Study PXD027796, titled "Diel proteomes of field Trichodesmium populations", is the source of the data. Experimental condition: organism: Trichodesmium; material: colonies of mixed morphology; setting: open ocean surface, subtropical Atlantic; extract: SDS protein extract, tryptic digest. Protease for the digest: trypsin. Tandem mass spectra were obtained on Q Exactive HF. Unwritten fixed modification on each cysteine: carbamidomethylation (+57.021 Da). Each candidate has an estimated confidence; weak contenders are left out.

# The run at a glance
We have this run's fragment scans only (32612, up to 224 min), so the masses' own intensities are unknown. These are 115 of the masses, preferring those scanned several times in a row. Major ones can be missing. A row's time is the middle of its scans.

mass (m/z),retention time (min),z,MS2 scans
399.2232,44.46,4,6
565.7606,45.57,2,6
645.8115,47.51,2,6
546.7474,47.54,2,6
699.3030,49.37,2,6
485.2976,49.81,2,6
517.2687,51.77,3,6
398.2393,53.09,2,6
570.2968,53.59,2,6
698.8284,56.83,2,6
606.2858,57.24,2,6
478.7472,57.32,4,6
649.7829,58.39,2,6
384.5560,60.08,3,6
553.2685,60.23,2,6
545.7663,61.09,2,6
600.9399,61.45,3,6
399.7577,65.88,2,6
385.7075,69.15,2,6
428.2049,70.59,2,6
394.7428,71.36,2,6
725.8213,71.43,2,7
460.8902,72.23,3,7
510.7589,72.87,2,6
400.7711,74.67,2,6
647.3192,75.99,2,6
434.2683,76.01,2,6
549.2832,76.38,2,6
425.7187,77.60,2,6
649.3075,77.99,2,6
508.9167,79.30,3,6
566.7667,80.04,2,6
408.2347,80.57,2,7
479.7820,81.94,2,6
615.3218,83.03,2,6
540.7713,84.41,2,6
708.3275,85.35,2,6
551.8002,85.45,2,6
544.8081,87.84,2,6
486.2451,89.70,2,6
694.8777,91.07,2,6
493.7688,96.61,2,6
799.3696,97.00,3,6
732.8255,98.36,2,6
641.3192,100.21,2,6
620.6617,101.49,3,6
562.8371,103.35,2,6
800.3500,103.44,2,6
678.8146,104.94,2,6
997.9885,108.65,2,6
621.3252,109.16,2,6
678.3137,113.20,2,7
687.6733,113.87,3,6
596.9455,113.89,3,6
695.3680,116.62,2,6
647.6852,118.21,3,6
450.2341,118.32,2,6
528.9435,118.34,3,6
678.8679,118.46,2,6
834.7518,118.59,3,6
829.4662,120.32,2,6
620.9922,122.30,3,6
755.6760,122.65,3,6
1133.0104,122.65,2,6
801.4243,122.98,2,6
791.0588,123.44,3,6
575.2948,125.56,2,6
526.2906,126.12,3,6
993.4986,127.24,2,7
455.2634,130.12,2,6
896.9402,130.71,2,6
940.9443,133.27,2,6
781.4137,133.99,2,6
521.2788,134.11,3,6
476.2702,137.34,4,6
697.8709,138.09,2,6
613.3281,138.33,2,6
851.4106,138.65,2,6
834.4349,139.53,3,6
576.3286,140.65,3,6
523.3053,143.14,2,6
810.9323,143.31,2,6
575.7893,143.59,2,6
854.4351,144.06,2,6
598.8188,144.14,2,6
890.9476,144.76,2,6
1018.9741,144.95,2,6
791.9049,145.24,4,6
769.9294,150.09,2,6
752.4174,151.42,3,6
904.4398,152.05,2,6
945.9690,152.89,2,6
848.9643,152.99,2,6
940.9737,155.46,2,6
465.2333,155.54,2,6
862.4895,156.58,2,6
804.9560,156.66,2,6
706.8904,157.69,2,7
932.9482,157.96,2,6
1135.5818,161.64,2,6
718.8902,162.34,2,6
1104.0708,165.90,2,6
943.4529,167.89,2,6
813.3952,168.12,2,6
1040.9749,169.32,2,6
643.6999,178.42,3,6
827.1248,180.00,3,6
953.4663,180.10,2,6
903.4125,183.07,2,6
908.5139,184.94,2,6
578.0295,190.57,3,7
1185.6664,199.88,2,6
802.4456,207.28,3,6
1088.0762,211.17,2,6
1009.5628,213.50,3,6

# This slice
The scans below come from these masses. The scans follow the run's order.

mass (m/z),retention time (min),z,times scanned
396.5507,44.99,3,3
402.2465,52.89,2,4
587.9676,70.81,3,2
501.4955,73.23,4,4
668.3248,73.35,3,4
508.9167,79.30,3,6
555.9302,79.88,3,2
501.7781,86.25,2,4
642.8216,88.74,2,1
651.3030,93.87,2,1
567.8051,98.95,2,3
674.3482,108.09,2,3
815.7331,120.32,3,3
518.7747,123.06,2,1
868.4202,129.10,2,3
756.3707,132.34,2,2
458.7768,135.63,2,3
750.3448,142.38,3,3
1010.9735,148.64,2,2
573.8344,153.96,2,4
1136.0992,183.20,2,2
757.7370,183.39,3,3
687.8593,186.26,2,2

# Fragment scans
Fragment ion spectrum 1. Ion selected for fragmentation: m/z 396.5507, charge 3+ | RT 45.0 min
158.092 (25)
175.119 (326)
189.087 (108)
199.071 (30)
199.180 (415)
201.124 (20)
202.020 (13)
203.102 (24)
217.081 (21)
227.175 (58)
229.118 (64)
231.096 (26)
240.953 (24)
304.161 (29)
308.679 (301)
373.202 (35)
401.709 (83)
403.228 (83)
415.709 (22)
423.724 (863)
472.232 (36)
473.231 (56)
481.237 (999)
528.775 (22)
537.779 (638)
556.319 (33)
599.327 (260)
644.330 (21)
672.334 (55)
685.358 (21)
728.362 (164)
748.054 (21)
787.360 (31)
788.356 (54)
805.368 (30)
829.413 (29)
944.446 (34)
Candidates, best first:
- IIDTEGRVER 99%
Interpreted peaks:
175.119 → y1
304.161 → y2
403.228 → y3
308.679 → y5 2+
373.202 → y6 2+
423.724 → y7 2+
481.237 → y8 2+
537.779 → y9 2+
227.175 → b2
158.092 → y1-NH3
599.327 → y5-NH3
728.362 → y6-NH3
829.413 → y7-NH3
944.446 → y8-NH3
472.232 → y8-H2O 2+
528.775 → y9-H2O 2+
199.180 → a2
189.087 → internal DT-CO
199.071 → internal DT-H2O
201.124 → internal ID-CO
203.102 → internal TE-CO
217.081 → internal DT
229.118 → internal ID
231.096 → internal TE

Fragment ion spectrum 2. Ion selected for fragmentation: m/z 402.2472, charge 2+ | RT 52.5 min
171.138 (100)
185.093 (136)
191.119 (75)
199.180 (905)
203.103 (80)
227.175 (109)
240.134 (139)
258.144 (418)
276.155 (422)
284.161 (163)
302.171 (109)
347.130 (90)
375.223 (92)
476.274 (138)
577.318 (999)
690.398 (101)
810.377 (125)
Candidates, best first: none found

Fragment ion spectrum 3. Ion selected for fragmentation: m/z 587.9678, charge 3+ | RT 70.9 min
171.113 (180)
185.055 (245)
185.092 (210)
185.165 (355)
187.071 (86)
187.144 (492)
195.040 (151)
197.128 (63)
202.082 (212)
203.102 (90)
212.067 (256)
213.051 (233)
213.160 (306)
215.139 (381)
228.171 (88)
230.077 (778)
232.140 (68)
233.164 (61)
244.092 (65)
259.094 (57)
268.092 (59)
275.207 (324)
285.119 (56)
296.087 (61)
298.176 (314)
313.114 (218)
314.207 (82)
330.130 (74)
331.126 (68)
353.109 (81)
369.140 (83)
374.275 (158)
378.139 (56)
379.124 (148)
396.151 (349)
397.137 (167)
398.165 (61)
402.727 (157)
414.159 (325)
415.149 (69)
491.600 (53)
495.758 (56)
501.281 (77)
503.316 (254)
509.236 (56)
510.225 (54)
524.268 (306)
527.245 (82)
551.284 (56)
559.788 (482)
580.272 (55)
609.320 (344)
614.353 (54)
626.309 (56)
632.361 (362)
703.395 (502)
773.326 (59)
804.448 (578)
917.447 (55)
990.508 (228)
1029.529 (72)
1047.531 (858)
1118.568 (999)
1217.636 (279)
Candidates, best first: unassigned

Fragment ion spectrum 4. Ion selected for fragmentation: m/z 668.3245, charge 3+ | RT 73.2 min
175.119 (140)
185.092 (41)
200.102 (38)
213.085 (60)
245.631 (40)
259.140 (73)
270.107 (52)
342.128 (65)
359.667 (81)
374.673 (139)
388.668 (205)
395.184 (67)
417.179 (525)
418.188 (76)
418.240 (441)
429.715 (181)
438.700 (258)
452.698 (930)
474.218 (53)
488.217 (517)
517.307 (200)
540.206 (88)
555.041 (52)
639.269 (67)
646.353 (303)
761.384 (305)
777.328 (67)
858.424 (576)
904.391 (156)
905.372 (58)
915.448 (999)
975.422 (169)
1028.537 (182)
Candidates, best first:
- ADTHDVHGAALGPDEVAATR 99%
Interpreted peaks:
175.119 → y1
418.240 → y4
517.307 → y5
646.353 → y6
761.384 → y7
858.424 → y8
429.715 → y8 2+
915.448 → y9
1028.537 → y10
540.206 → b5
639.269 → b6
388.668 → b7 2+
417.179 → b8 2+
904.391 → b9
452.698 → b9 2+
975.422 → b10
488.217 → b10 2+
259.140 → y2-NH3
270.107 → b3-H2O
185.092 → internal PD-CO
200.102 → internal GAA
213.085 → internal PD
342.128 → internal PDE

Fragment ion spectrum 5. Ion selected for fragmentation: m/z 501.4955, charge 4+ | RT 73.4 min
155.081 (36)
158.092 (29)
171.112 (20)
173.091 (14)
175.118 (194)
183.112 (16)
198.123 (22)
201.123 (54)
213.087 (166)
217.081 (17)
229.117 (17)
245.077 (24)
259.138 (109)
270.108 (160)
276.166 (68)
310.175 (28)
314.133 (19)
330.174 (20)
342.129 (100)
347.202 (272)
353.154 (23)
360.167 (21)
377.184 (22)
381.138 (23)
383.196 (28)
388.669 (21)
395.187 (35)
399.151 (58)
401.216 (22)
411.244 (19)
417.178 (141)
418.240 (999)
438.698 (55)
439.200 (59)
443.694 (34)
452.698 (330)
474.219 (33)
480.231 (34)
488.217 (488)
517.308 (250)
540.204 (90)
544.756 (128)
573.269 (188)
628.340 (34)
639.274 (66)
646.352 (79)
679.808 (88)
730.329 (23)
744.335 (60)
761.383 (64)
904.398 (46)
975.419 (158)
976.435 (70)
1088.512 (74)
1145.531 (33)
The same neutral mass as scan 4, in a different charge state and at about the same time. The peaks in common include that scan's b9 2+, b10, b10 2+, y1, y4, y5, y6 and y7.
Candidates, best first:
- ADTHDVHGAALGPDEVAATR 99%
Interpreted peaks:
175.118 → y1
276.166 → y2
347.202 → y3
418.240 → y4
517.308 → y5
646.352 → y6
761.383 → y7
540.204 → b5
639.274 → b6
388.669 → b7 2+
417.178 → b8 2+
452.698 → b9 2+
975.419 → b10
488.217 → b10 2+
1088.512 → b11
544.756 → b11 2+
1145.531 → b12
573.269 → b12 2+
158.092 → y1-NH3
259.138 → y2-NH3
330.174 → y3-NH3
401.216 → y4-NH3
628.340 → y6-H2O
270.108 → b3-H2O
443.694 → b9-H2O 2+
155.081 → internal GP
171.112 → internal LG
173.091 → internal AT
201.123 → internal EV-CO
213.087 → internal PD
217.081 → internal DT
229.117 → internal EV
245.077 → internal DE
342.129 → internal PDE
399.151 → internal GPDE

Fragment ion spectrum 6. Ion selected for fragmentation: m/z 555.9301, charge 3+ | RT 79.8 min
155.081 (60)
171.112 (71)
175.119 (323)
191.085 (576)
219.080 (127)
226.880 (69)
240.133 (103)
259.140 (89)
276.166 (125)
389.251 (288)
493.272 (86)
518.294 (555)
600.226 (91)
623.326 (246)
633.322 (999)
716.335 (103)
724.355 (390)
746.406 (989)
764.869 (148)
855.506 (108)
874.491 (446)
Candidates, best first:
- M(+15.99)ASDNEQKLDELSR(+14.02) 75%
- M(+15.99)ASDNEQKLDE(+14.02)LSR 10%
Positional isomers that this scan does not fully resolve.
Interpreted peaks, assuming the first:
276.166 → y2
389.251 → y3
518.294 → y4
633.322 → y5
746.406 → y6
874.491 → y7
623.326 → y10 2+
724.355 → y12 2+
219.080 → b2
259.140 → y2-NH3
493.272 → y8-NH3 2+
155.081 → b2-CH4SO
600.226 → b6-CH4SO
191.085 → a2

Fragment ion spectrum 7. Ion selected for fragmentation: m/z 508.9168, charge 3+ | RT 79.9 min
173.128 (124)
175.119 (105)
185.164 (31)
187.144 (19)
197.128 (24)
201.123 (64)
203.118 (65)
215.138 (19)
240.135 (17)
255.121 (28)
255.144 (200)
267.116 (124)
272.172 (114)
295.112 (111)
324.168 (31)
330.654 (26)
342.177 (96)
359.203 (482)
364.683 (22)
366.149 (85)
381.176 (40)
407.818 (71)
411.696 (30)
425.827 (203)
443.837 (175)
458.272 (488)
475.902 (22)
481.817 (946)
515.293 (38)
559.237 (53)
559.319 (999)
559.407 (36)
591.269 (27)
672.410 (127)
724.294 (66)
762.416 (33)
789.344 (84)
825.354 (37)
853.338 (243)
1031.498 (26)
Candidates, best first:
- M(+15.99)FAKDN(+0.98)EITVSPR 98%
Interpreted peaks:
175.119 → y1
272.172 → y2
359.203 → y3
458.272 → y4
559.319 → y5
672.410 → y6
1031.498 → y9
295.112 → b2
366.149 → b3
724.294 → b6
853.338 → b7
255.144 → y2-NH3
342.177 → y3-NH3
789.344 → b7-CH4SO
267.116 → a2
173.128 → internal TV-CO
187.144 → internal IT-CO
197.128 → internal IT-H2O
201.123 → internal TV
215.138 → internal IT

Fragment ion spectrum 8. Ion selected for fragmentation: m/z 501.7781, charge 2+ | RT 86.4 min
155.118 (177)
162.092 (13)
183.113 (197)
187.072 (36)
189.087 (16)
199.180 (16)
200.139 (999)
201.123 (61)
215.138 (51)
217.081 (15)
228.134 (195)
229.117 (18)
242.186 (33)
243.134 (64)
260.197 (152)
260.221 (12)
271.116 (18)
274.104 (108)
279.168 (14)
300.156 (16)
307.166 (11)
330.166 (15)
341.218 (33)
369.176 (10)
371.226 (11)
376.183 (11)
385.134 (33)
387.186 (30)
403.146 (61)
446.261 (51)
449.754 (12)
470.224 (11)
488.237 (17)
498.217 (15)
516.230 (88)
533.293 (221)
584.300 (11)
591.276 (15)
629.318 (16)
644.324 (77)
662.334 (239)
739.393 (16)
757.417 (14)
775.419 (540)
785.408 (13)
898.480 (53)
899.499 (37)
Candidates, best first:
- NIIESGELK 85%
Interpreted peaks:
260.197 → y2
446.261 → y4
533.293 → y5
662.334 → y6
775.419 → y7
228.134 → b2
341.218 → b3
242.186 → y2-H2O
371.226 → y3-H2O
644.324 → y6-H2O
757.417 → y7-H2O
200.139 → a2
187.072 → internal GE
189.087 → internal ES-CO
215.138 → internal IE-CO
217.081 → internal ES
243.134 → internal IE
274.104 → internal ESG
300.156 → internal GEL
330.166 → internal IES
387.186 → internal IESG
403.146 → internal ESGE

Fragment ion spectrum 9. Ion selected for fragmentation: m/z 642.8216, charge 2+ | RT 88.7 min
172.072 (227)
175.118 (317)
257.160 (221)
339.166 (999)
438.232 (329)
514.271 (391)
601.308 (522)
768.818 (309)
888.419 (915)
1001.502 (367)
Candidates, best first:
- (-17.03)-QVQVM(+15.99)VSGPGAGR 90%
Interpreted peaks:
175.118 → y1
514.271 → y6
601.308 → y7
339.166 → b3
438.232 → b4

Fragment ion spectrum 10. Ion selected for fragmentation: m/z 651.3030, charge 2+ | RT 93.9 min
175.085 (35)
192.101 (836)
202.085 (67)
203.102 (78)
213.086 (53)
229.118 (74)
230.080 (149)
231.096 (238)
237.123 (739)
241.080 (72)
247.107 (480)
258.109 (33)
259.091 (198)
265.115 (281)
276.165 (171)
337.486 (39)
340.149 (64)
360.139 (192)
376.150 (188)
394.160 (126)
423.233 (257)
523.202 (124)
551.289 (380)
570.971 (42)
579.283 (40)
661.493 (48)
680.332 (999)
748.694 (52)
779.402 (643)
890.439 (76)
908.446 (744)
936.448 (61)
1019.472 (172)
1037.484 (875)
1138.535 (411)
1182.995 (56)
Candidates, best first:
- YTEEVEQFRT 99%
Interpreted peaks:
276.165 → y2
423.233 → y3
551.289 → y4
680.332 → y5
779.402 → y6
908.446 → y7
1037.484 → y8
1138.535 → y9
265.115 → b2
394.160 → b3
523.202 → b4
890.439 → y7-H2O
1019.472 → y8-H2O
247.107 → b2-H2O
376.150 → b3-H2O
237.123 → a2
203.102 → internal TE-CO
213.086 → internal TE-H2O
229.118 → internal EV
231.096 → internal TE
241.080 → internal EE-H2O
258.109 → internal EQ
259.091 → internal EE
360.139 → internal TEE

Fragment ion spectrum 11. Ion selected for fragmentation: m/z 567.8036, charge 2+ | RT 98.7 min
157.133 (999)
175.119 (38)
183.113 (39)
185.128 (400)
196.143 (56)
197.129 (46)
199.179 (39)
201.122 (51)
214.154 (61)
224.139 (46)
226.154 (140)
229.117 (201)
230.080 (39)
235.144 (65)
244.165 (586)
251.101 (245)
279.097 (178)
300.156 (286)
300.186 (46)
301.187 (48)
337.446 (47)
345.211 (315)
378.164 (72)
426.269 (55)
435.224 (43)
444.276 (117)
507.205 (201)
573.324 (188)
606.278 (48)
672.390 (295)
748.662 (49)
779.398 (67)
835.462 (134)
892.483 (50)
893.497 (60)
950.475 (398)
Candidates, best first: no confident match

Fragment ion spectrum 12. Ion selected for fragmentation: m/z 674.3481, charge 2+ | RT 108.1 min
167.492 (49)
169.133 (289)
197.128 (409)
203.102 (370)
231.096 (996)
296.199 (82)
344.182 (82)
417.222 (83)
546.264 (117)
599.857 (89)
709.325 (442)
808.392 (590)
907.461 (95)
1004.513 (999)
Candidates, best first:
- TELPVVYEANGR 99%
Interpreted peaks:
417.222 → y4
546.264 → y5
709.325 → y6
808.392 → y7
907.461 → y8
1004.513 → y9
231.096 → b2
344.182 → b3
203.102 → a2
169.133 → internal PV-CO
197.128 → internal PV
296.199 → internal PVV

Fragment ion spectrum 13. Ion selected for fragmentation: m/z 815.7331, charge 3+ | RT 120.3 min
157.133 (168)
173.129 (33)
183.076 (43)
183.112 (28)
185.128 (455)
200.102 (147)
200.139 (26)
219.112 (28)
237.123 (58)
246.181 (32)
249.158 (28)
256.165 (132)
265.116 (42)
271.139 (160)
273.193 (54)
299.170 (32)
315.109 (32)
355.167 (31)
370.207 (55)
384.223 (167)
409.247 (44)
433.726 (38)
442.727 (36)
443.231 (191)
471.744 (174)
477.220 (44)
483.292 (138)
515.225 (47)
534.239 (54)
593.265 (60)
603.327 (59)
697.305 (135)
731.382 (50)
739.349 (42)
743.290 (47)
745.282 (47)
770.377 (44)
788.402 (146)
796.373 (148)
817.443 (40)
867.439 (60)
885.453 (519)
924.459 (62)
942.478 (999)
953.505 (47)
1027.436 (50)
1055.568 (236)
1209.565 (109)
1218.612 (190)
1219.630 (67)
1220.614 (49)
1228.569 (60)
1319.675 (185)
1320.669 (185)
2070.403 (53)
Candidates, best first:
- IAAQVDDGPCVTYIGPGGAGHYVK 99%
Interpreted peaks:
246.181 → y2
409.247 → y3
603.327 → y5
731.382 → y7
788.402 → y8
885.453 → y9
443.231 → y9 2+
942.478 → y10
471.744 → y10 2+
1055.568 → y11
1218.612 → y12
1319.675 → y13
185.128 → b2
256.165 → b3
384.223 → b4
483.292 → b5
770.377 → b8
1027.436 → b10
1209.565 → b12-H2O
157.133 → a2
200.102 → internal AQ
237.123 → internal TY-CO
265.116 → internal TY
271.139 → internal AAQ
299.170 → internal AQV
315.109 → internal GPC
370.207 → internal AAQV
477.220 → internal PGGAGH
1320.669 → y13 iso1

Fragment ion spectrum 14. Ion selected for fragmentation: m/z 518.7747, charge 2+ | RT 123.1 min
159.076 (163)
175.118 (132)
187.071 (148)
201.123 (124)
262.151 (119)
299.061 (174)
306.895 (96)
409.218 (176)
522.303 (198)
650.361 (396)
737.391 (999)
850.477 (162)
Candidates, best first:
- GEISQIFSR 99%
Interpreted peaks:
175.118 → y1
262.151 → y2
409.218 → y3
522.303 → y4
650.361 → y5
737.391 → y6
850.477 → y7
187.071 → b2
159.076 → a2
201.123 → internal IS

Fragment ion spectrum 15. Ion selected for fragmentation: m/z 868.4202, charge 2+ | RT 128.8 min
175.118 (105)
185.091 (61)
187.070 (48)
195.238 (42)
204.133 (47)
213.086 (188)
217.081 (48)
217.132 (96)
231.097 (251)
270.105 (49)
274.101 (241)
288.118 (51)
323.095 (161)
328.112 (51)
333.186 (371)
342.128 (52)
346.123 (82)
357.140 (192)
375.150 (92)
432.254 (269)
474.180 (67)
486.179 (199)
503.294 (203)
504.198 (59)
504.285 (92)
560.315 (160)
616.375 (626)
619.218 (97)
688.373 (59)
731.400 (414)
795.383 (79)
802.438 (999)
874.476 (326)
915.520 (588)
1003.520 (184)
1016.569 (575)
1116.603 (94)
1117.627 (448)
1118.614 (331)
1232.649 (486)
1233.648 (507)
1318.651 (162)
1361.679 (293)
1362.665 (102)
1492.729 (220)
Candidates, best first:
- SGETEDTTIADLAVGTR 99%
Interpreted peaks:
175.118 → y1
333.186 → y3
432.254 → y4
503.294 → y5
616.375 → y6
731.400 → y7
802.438 → y8
915.520 → y9
1016.569 → y10
1117.627 → y11
1232.649 → y12
1361.679 → y13
274.101 → b3
375.150 → b4
504.198 → b5
619.218 → b6
357.140 → b4-H2O
486.179 → b5-H2O
187.070 → internal GE
213.086 → internal ET-H2O
217.081 → internal DT
231.097 → internal ET
270.105 → internal GET-H2O
288.118 → internal GET
328.112 → internal TED-H2O
346.123 → internal TED
1233.648 → y12 iso1
Likely co-fragmented peptide: FPSSSDLESVQGSIQR [z=2] - y5 560.315, y6 688.373, y8 874.476, y10 1116.603, y12 1318.651

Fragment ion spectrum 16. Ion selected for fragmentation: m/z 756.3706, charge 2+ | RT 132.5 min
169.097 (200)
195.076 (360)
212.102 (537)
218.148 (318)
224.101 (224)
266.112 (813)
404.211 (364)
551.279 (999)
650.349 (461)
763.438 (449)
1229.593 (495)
Candidates, best first:
- NPASDTYIVFGEAK 99%
Interpreted peaks:
218.148 → y2
404.211 → y4
551.279 → y5
650.349 → y6
763.438 → y7
1229.593 → y11
212.102 → b2
195.076 → b2-NH3
266.112 → b3-NH3
169.097 → internal PA

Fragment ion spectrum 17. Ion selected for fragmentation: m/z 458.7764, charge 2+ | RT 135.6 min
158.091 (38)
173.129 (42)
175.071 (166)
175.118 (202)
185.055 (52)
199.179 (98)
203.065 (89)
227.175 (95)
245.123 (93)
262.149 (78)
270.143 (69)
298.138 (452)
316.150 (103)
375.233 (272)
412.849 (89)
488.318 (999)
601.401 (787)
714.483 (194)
Candidates, best first:
- DSLLLLSR 99%
Interpreted peaks:
175.118 → y1
262.149 → y2
375.233 → y3
488.318 → y4
601.401 → y5
714.483 → y6
203.065 → b2
316.150 → b3
158.091 → y1-NH3
245.123 → y2-NH3
185.055 → b2-H2O
298.138 → b3-H2O
175.071 → a2
199.179 → internal LL-CO
227.175 → internal LL

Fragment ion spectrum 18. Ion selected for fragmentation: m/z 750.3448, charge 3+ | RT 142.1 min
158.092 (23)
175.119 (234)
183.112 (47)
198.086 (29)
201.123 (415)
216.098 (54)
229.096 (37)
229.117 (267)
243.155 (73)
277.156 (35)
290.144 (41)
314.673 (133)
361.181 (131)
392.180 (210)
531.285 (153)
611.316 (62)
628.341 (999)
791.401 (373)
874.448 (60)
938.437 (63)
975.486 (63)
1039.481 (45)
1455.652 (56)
Candidates, best first:
- DLYANTVMSGGTTM(+15.99)YPGIADR 98%
Interpreted peaks:
175.119 → y1
290.144 → y2
361.181 → y3
531.285 → y5
628.341 → y6
314.673 → y6 2+
791.401 → y7
938.437 → y8
1039.481 → y9
229.117 → b2
392.180 → b3
158.092 → y1-NH3
611.316 → y6-NH3
975.486 → y9-CH4SO
201.123 → a2
198.086 → internal NT-H2O
216.098 → internal NT

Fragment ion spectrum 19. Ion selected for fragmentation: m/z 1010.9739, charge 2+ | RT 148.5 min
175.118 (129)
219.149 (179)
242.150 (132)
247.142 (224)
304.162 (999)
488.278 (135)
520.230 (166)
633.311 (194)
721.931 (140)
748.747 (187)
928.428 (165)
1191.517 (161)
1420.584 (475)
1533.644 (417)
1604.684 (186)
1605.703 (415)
Candidates, best first: no reliable match

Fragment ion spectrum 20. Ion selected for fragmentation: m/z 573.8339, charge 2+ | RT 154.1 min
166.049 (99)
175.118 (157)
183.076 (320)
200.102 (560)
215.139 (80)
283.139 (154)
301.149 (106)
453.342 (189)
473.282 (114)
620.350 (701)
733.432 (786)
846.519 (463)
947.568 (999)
Candidates, best first:
- AQTLLFNALR 99%
Interpreted peaks:
175.118 → y1
473.282 → y4
620.350 → y5
733.432 → y6
846.519 → y7
947.568 → y8
200.102 → b2
301.149 → b3
183.076 → b2-NH3
283.139 → b3-H2O
215.139 → internal TL

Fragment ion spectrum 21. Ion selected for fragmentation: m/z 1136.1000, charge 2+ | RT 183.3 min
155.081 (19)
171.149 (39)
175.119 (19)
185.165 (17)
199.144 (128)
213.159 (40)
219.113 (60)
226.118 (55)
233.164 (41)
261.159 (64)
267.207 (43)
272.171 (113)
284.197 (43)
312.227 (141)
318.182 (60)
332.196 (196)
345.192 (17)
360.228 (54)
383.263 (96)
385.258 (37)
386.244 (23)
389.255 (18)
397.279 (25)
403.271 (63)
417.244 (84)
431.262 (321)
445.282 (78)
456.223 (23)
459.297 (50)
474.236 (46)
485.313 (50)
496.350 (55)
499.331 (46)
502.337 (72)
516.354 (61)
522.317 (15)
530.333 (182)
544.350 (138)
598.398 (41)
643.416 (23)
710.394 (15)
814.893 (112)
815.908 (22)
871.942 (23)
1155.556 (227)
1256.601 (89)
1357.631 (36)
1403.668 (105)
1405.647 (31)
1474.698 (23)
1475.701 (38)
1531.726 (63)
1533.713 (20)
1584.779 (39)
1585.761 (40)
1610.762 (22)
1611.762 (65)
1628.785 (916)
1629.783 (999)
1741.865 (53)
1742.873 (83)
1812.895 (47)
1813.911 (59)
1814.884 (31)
Candidates, best first:
- VVLFALPGAFTPTCSSTHLPR 99%
Interpreted peaks:
175.119 → y1
272.171 → y2
385.258 → y3
522.317 → y4
710.394 → y6
1155.556 → y10
1256.601 → y11
1403.668 → y12
1474.698 → y13
1531.726 → y14
1628.785 → y15
814.893 → y15 2+
1741.865 → y16
1812.895 → y17
199.144 → b2
312.227 → b3
459.297 → b4
530.333 → b5
643.416 → b6
1610.762 → y15-H2O
1611.762 → y15-NH3
171.149 → a2
502.337 → a5
155.081 → internal PG
185.165 → internal VL-CO
213.159 → internal VL
219.113 → internal FA
226.118 → internal PGA
233.164 → internal LF-CO
261.159 → internal LF
332.196 → internal LFA
360.228 → internal VLF
431.262 → internal VLFA
445.282 → internal LFAL
474.236 → internal PGAFT
1475.701 → y13 iso1
1629.783 → y15 iso1
1742.873 → y16 iso1
1813.911 → y17 iso1

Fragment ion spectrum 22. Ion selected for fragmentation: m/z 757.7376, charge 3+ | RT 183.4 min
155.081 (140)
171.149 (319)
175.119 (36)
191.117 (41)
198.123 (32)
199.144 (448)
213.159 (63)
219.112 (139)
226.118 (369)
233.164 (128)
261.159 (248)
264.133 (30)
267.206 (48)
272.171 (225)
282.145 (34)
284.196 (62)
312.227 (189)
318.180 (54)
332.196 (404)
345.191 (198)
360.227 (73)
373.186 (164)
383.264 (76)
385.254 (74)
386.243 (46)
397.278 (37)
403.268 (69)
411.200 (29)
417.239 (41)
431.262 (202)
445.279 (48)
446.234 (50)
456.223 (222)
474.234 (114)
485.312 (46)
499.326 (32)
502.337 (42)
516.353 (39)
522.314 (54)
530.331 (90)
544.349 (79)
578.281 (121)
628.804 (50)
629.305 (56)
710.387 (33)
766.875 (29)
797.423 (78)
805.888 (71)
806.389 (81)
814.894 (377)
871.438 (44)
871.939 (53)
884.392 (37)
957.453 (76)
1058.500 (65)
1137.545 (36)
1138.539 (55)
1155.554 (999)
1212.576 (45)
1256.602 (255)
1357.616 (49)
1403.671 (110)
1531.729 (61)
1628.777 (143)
Same neutral mass as scan 21, at another charge and at about the same time. The peaks in common include that scan's y4, y6, y10, y11, y12, y14, y15 and y15 2+.
Candidates, best first:
- VVLFALPGAFTPTCSSTHLPR 99%
Interpreted peaks:
175.119 → y1
272.171 → y2
385.254 → y3
522.314 → y4
710.387 → y6
797.423 → y7
957.453 → y8
1058.500 → y9
1155.554 → y10
578.281 → y10 2+
1256.602 → y11
628.804 → y11 2+
1403.671 → y12
1531.729 → y14
1628.777 → y15
814.894 → y15 2+
871.438 → y16 2+
199.144 → b2
312.227 → b3
530.331 → b5
1137.545 → y10-H2O
805.888 → y15-H2O 2+
171.149 → a2
502.337 → a5
155.081 → internal PG
191.117 → internal FA-CO
213.159 → internal VL
219.112 → internal FA
226.118 → internal PGA
233.164 → internal LF-CO
261.159 → internal LF
332.196 → internal LFA
360.227 → internal VLF
373.186 → internal PGAF
431.262 → internal VLFA
445.279 → internal LFAL
474.234 → internal PGAFT
629.305 → y11 2+ iso1
806.389 → y15-H2O 2+ iso1
871.939 → y16 2+ iso1

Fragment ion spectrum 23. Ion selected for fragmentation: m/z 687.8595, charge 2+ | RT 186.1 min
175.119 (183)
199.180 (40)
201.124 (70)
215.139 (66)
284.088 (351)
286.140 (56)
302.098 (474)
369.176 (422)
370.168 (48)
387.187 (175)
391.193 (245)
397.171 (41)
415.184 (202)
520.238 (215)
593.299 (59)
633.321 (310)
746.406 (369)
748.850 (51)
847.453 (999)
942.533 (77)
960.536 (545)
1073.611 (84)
Candidates, best first:
- EGDILTLLESER 99%
Interpreted peaks:
175.119 → y1
391.193 → y3
520.238 → y4
633.321 → y5
746.406 → y6
847.453 → y7
960.536 → y8
1073.611 → y9
302.098 → b3
415.184 → b4
942.533 → y8-H2O
284.088 → b3-H2O
397.171 → b4-H2O
387.187 → a4
215.139 → internal LT
286.140 → internal GDI

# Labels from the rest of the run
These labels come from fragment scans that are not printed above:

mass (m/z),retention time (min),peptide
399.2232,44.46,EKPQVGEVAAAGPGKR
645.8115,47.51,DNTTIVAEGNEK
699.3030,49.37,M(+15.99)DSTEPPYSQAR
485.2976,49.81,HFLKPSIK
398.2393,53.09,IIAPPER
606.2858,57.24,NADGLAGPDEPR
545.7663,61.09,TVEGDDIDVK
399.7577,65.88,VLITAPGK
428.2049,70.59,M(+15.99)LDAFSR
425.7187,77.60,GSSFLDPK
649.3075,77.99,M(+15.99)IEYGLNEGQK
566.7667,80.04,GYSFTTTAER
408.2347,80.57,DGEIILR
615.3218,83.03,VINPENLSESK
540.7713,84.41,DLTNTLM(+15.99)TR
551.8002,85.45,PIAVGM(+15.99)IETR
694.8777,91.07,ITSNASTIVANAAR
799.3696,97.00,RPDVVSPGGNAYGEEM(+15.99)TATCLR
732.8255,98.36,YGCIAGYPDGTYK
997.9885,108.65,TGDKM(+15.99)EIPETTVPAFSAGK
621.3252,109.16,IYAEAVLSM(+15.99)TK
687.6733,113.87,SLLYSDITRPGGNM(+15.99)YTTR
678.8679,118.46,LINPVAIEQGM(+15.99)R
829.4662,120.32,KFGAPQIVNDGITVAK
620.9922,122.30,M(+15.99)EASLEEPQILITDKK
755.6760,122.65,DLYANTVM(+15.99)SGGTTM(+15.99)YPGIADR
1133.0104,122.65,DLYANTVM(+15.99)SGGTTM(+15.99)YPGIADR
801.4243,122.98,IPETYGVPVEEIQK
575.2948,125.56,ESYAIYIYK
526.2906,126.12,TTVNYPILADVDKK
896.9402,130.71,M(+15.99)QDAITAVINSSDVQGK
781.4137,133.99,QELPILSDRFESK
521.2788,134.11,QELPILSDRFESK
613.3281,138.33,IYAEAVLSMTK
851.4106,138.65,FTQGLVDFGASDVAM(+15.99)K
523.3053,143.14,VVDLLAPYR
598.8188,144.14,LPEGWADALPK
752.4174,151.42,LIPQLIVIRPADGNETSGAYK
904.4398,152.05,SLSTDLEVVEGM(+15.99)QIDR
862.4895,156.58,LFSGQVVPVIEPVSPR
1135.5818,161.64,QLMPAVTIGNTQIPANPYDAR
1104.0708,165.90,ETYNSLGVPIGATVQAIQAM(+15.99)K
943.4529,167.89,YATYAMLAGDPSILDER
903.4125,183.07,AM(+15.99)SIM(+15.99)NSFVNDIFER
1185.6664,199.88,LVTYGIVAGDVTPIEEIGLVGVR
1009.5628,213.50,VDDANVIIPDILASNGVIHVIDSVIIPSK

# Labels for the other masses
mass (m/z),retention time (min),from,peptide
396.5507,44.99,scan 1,IIDTEGRVER
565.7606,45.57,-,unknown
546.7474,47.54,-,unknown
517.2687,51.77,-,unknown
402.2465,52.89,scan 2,unknown
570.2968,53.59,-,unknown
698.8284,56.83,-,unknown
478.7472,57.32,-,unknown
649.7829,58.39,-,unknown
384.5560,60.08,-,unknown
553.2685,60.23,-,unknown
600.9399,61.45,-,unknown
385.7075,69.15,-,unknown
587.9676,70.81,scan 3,unknown
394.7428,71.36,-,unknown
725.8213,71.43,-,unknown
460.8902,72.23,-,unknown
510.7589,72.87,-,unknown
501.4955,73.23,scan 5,ADTHDVHGAALGPDEVAATR
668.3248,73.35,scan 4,ADTHDVHGAALGPDEVAATR
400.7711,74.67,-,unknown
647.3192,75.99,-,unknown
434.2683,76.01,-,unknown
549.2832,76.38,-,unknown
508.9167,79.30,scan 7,M(+15.99)FAKDN(+0.98)EITVSPR
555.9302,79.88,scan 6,M(+15.99)ASDNEQKLDELSR(+14.02) (uncertain)
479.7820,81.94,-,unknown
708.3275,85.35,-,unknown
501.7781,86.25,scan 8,NIIESGELK
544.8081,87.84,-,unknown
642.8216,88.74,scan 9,(-17.03)-QVQVM(+15.99)VSGPGAGR
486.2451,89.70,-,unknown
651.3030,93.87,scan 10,YTEEVEQFRT
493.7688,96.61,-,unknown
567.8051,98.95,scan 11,unknown
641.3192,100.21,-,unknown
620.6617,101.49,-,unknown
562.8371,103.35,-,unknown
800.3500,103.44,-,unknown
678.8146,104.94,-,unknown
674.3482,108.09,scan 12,TELPVVYEANGR
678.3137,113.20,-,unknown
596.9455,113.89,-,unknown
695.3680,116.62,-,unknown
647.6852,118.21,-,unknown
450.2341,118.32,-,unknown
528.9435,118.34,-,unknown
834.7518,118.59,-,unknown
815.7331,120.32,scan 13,IAAQVDDGPCVTYIGPGGAGHYVK
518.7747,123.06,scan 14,GEISQIFSR
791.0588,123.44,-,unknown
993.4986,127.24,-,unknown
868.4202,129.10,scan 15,SGETEDTTIADLAVGTR
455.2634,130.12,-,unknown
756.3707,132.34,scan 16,NPASDTYIVFGEAK
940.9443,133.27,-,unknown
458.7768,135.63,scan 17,DSLLLLSR
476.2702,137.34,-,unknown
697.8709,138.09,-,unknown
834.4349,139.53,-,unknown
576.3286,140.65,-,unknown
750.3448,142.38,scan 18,DLYANTVMSGGTTM(+15.99)YPGIADR
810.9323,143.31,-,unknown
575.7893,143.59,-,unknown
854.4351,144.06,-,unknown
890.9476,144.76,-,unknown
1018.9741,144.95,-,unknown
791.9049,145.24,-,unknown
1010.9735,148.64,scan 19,unknown
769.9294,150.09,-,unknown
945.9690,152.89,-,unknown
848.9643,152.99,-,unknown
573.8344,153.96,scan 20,AQTLLFNALR
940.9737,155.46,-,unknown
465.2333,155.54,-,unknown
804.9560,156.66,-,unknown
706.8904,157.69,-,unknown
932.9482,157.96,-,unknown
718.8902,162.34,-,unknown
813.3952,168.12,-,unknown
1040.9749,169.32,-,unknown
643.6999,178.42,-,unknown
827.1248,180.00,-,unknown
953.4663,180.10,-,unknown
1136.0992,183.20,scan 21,VVLFALPGAFTPTCSSTHLPR
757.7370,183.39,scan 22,VVLFALPGAFTPTCSSTHLPR
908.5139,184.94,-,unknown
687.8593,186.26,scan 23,EGDILTLLESER
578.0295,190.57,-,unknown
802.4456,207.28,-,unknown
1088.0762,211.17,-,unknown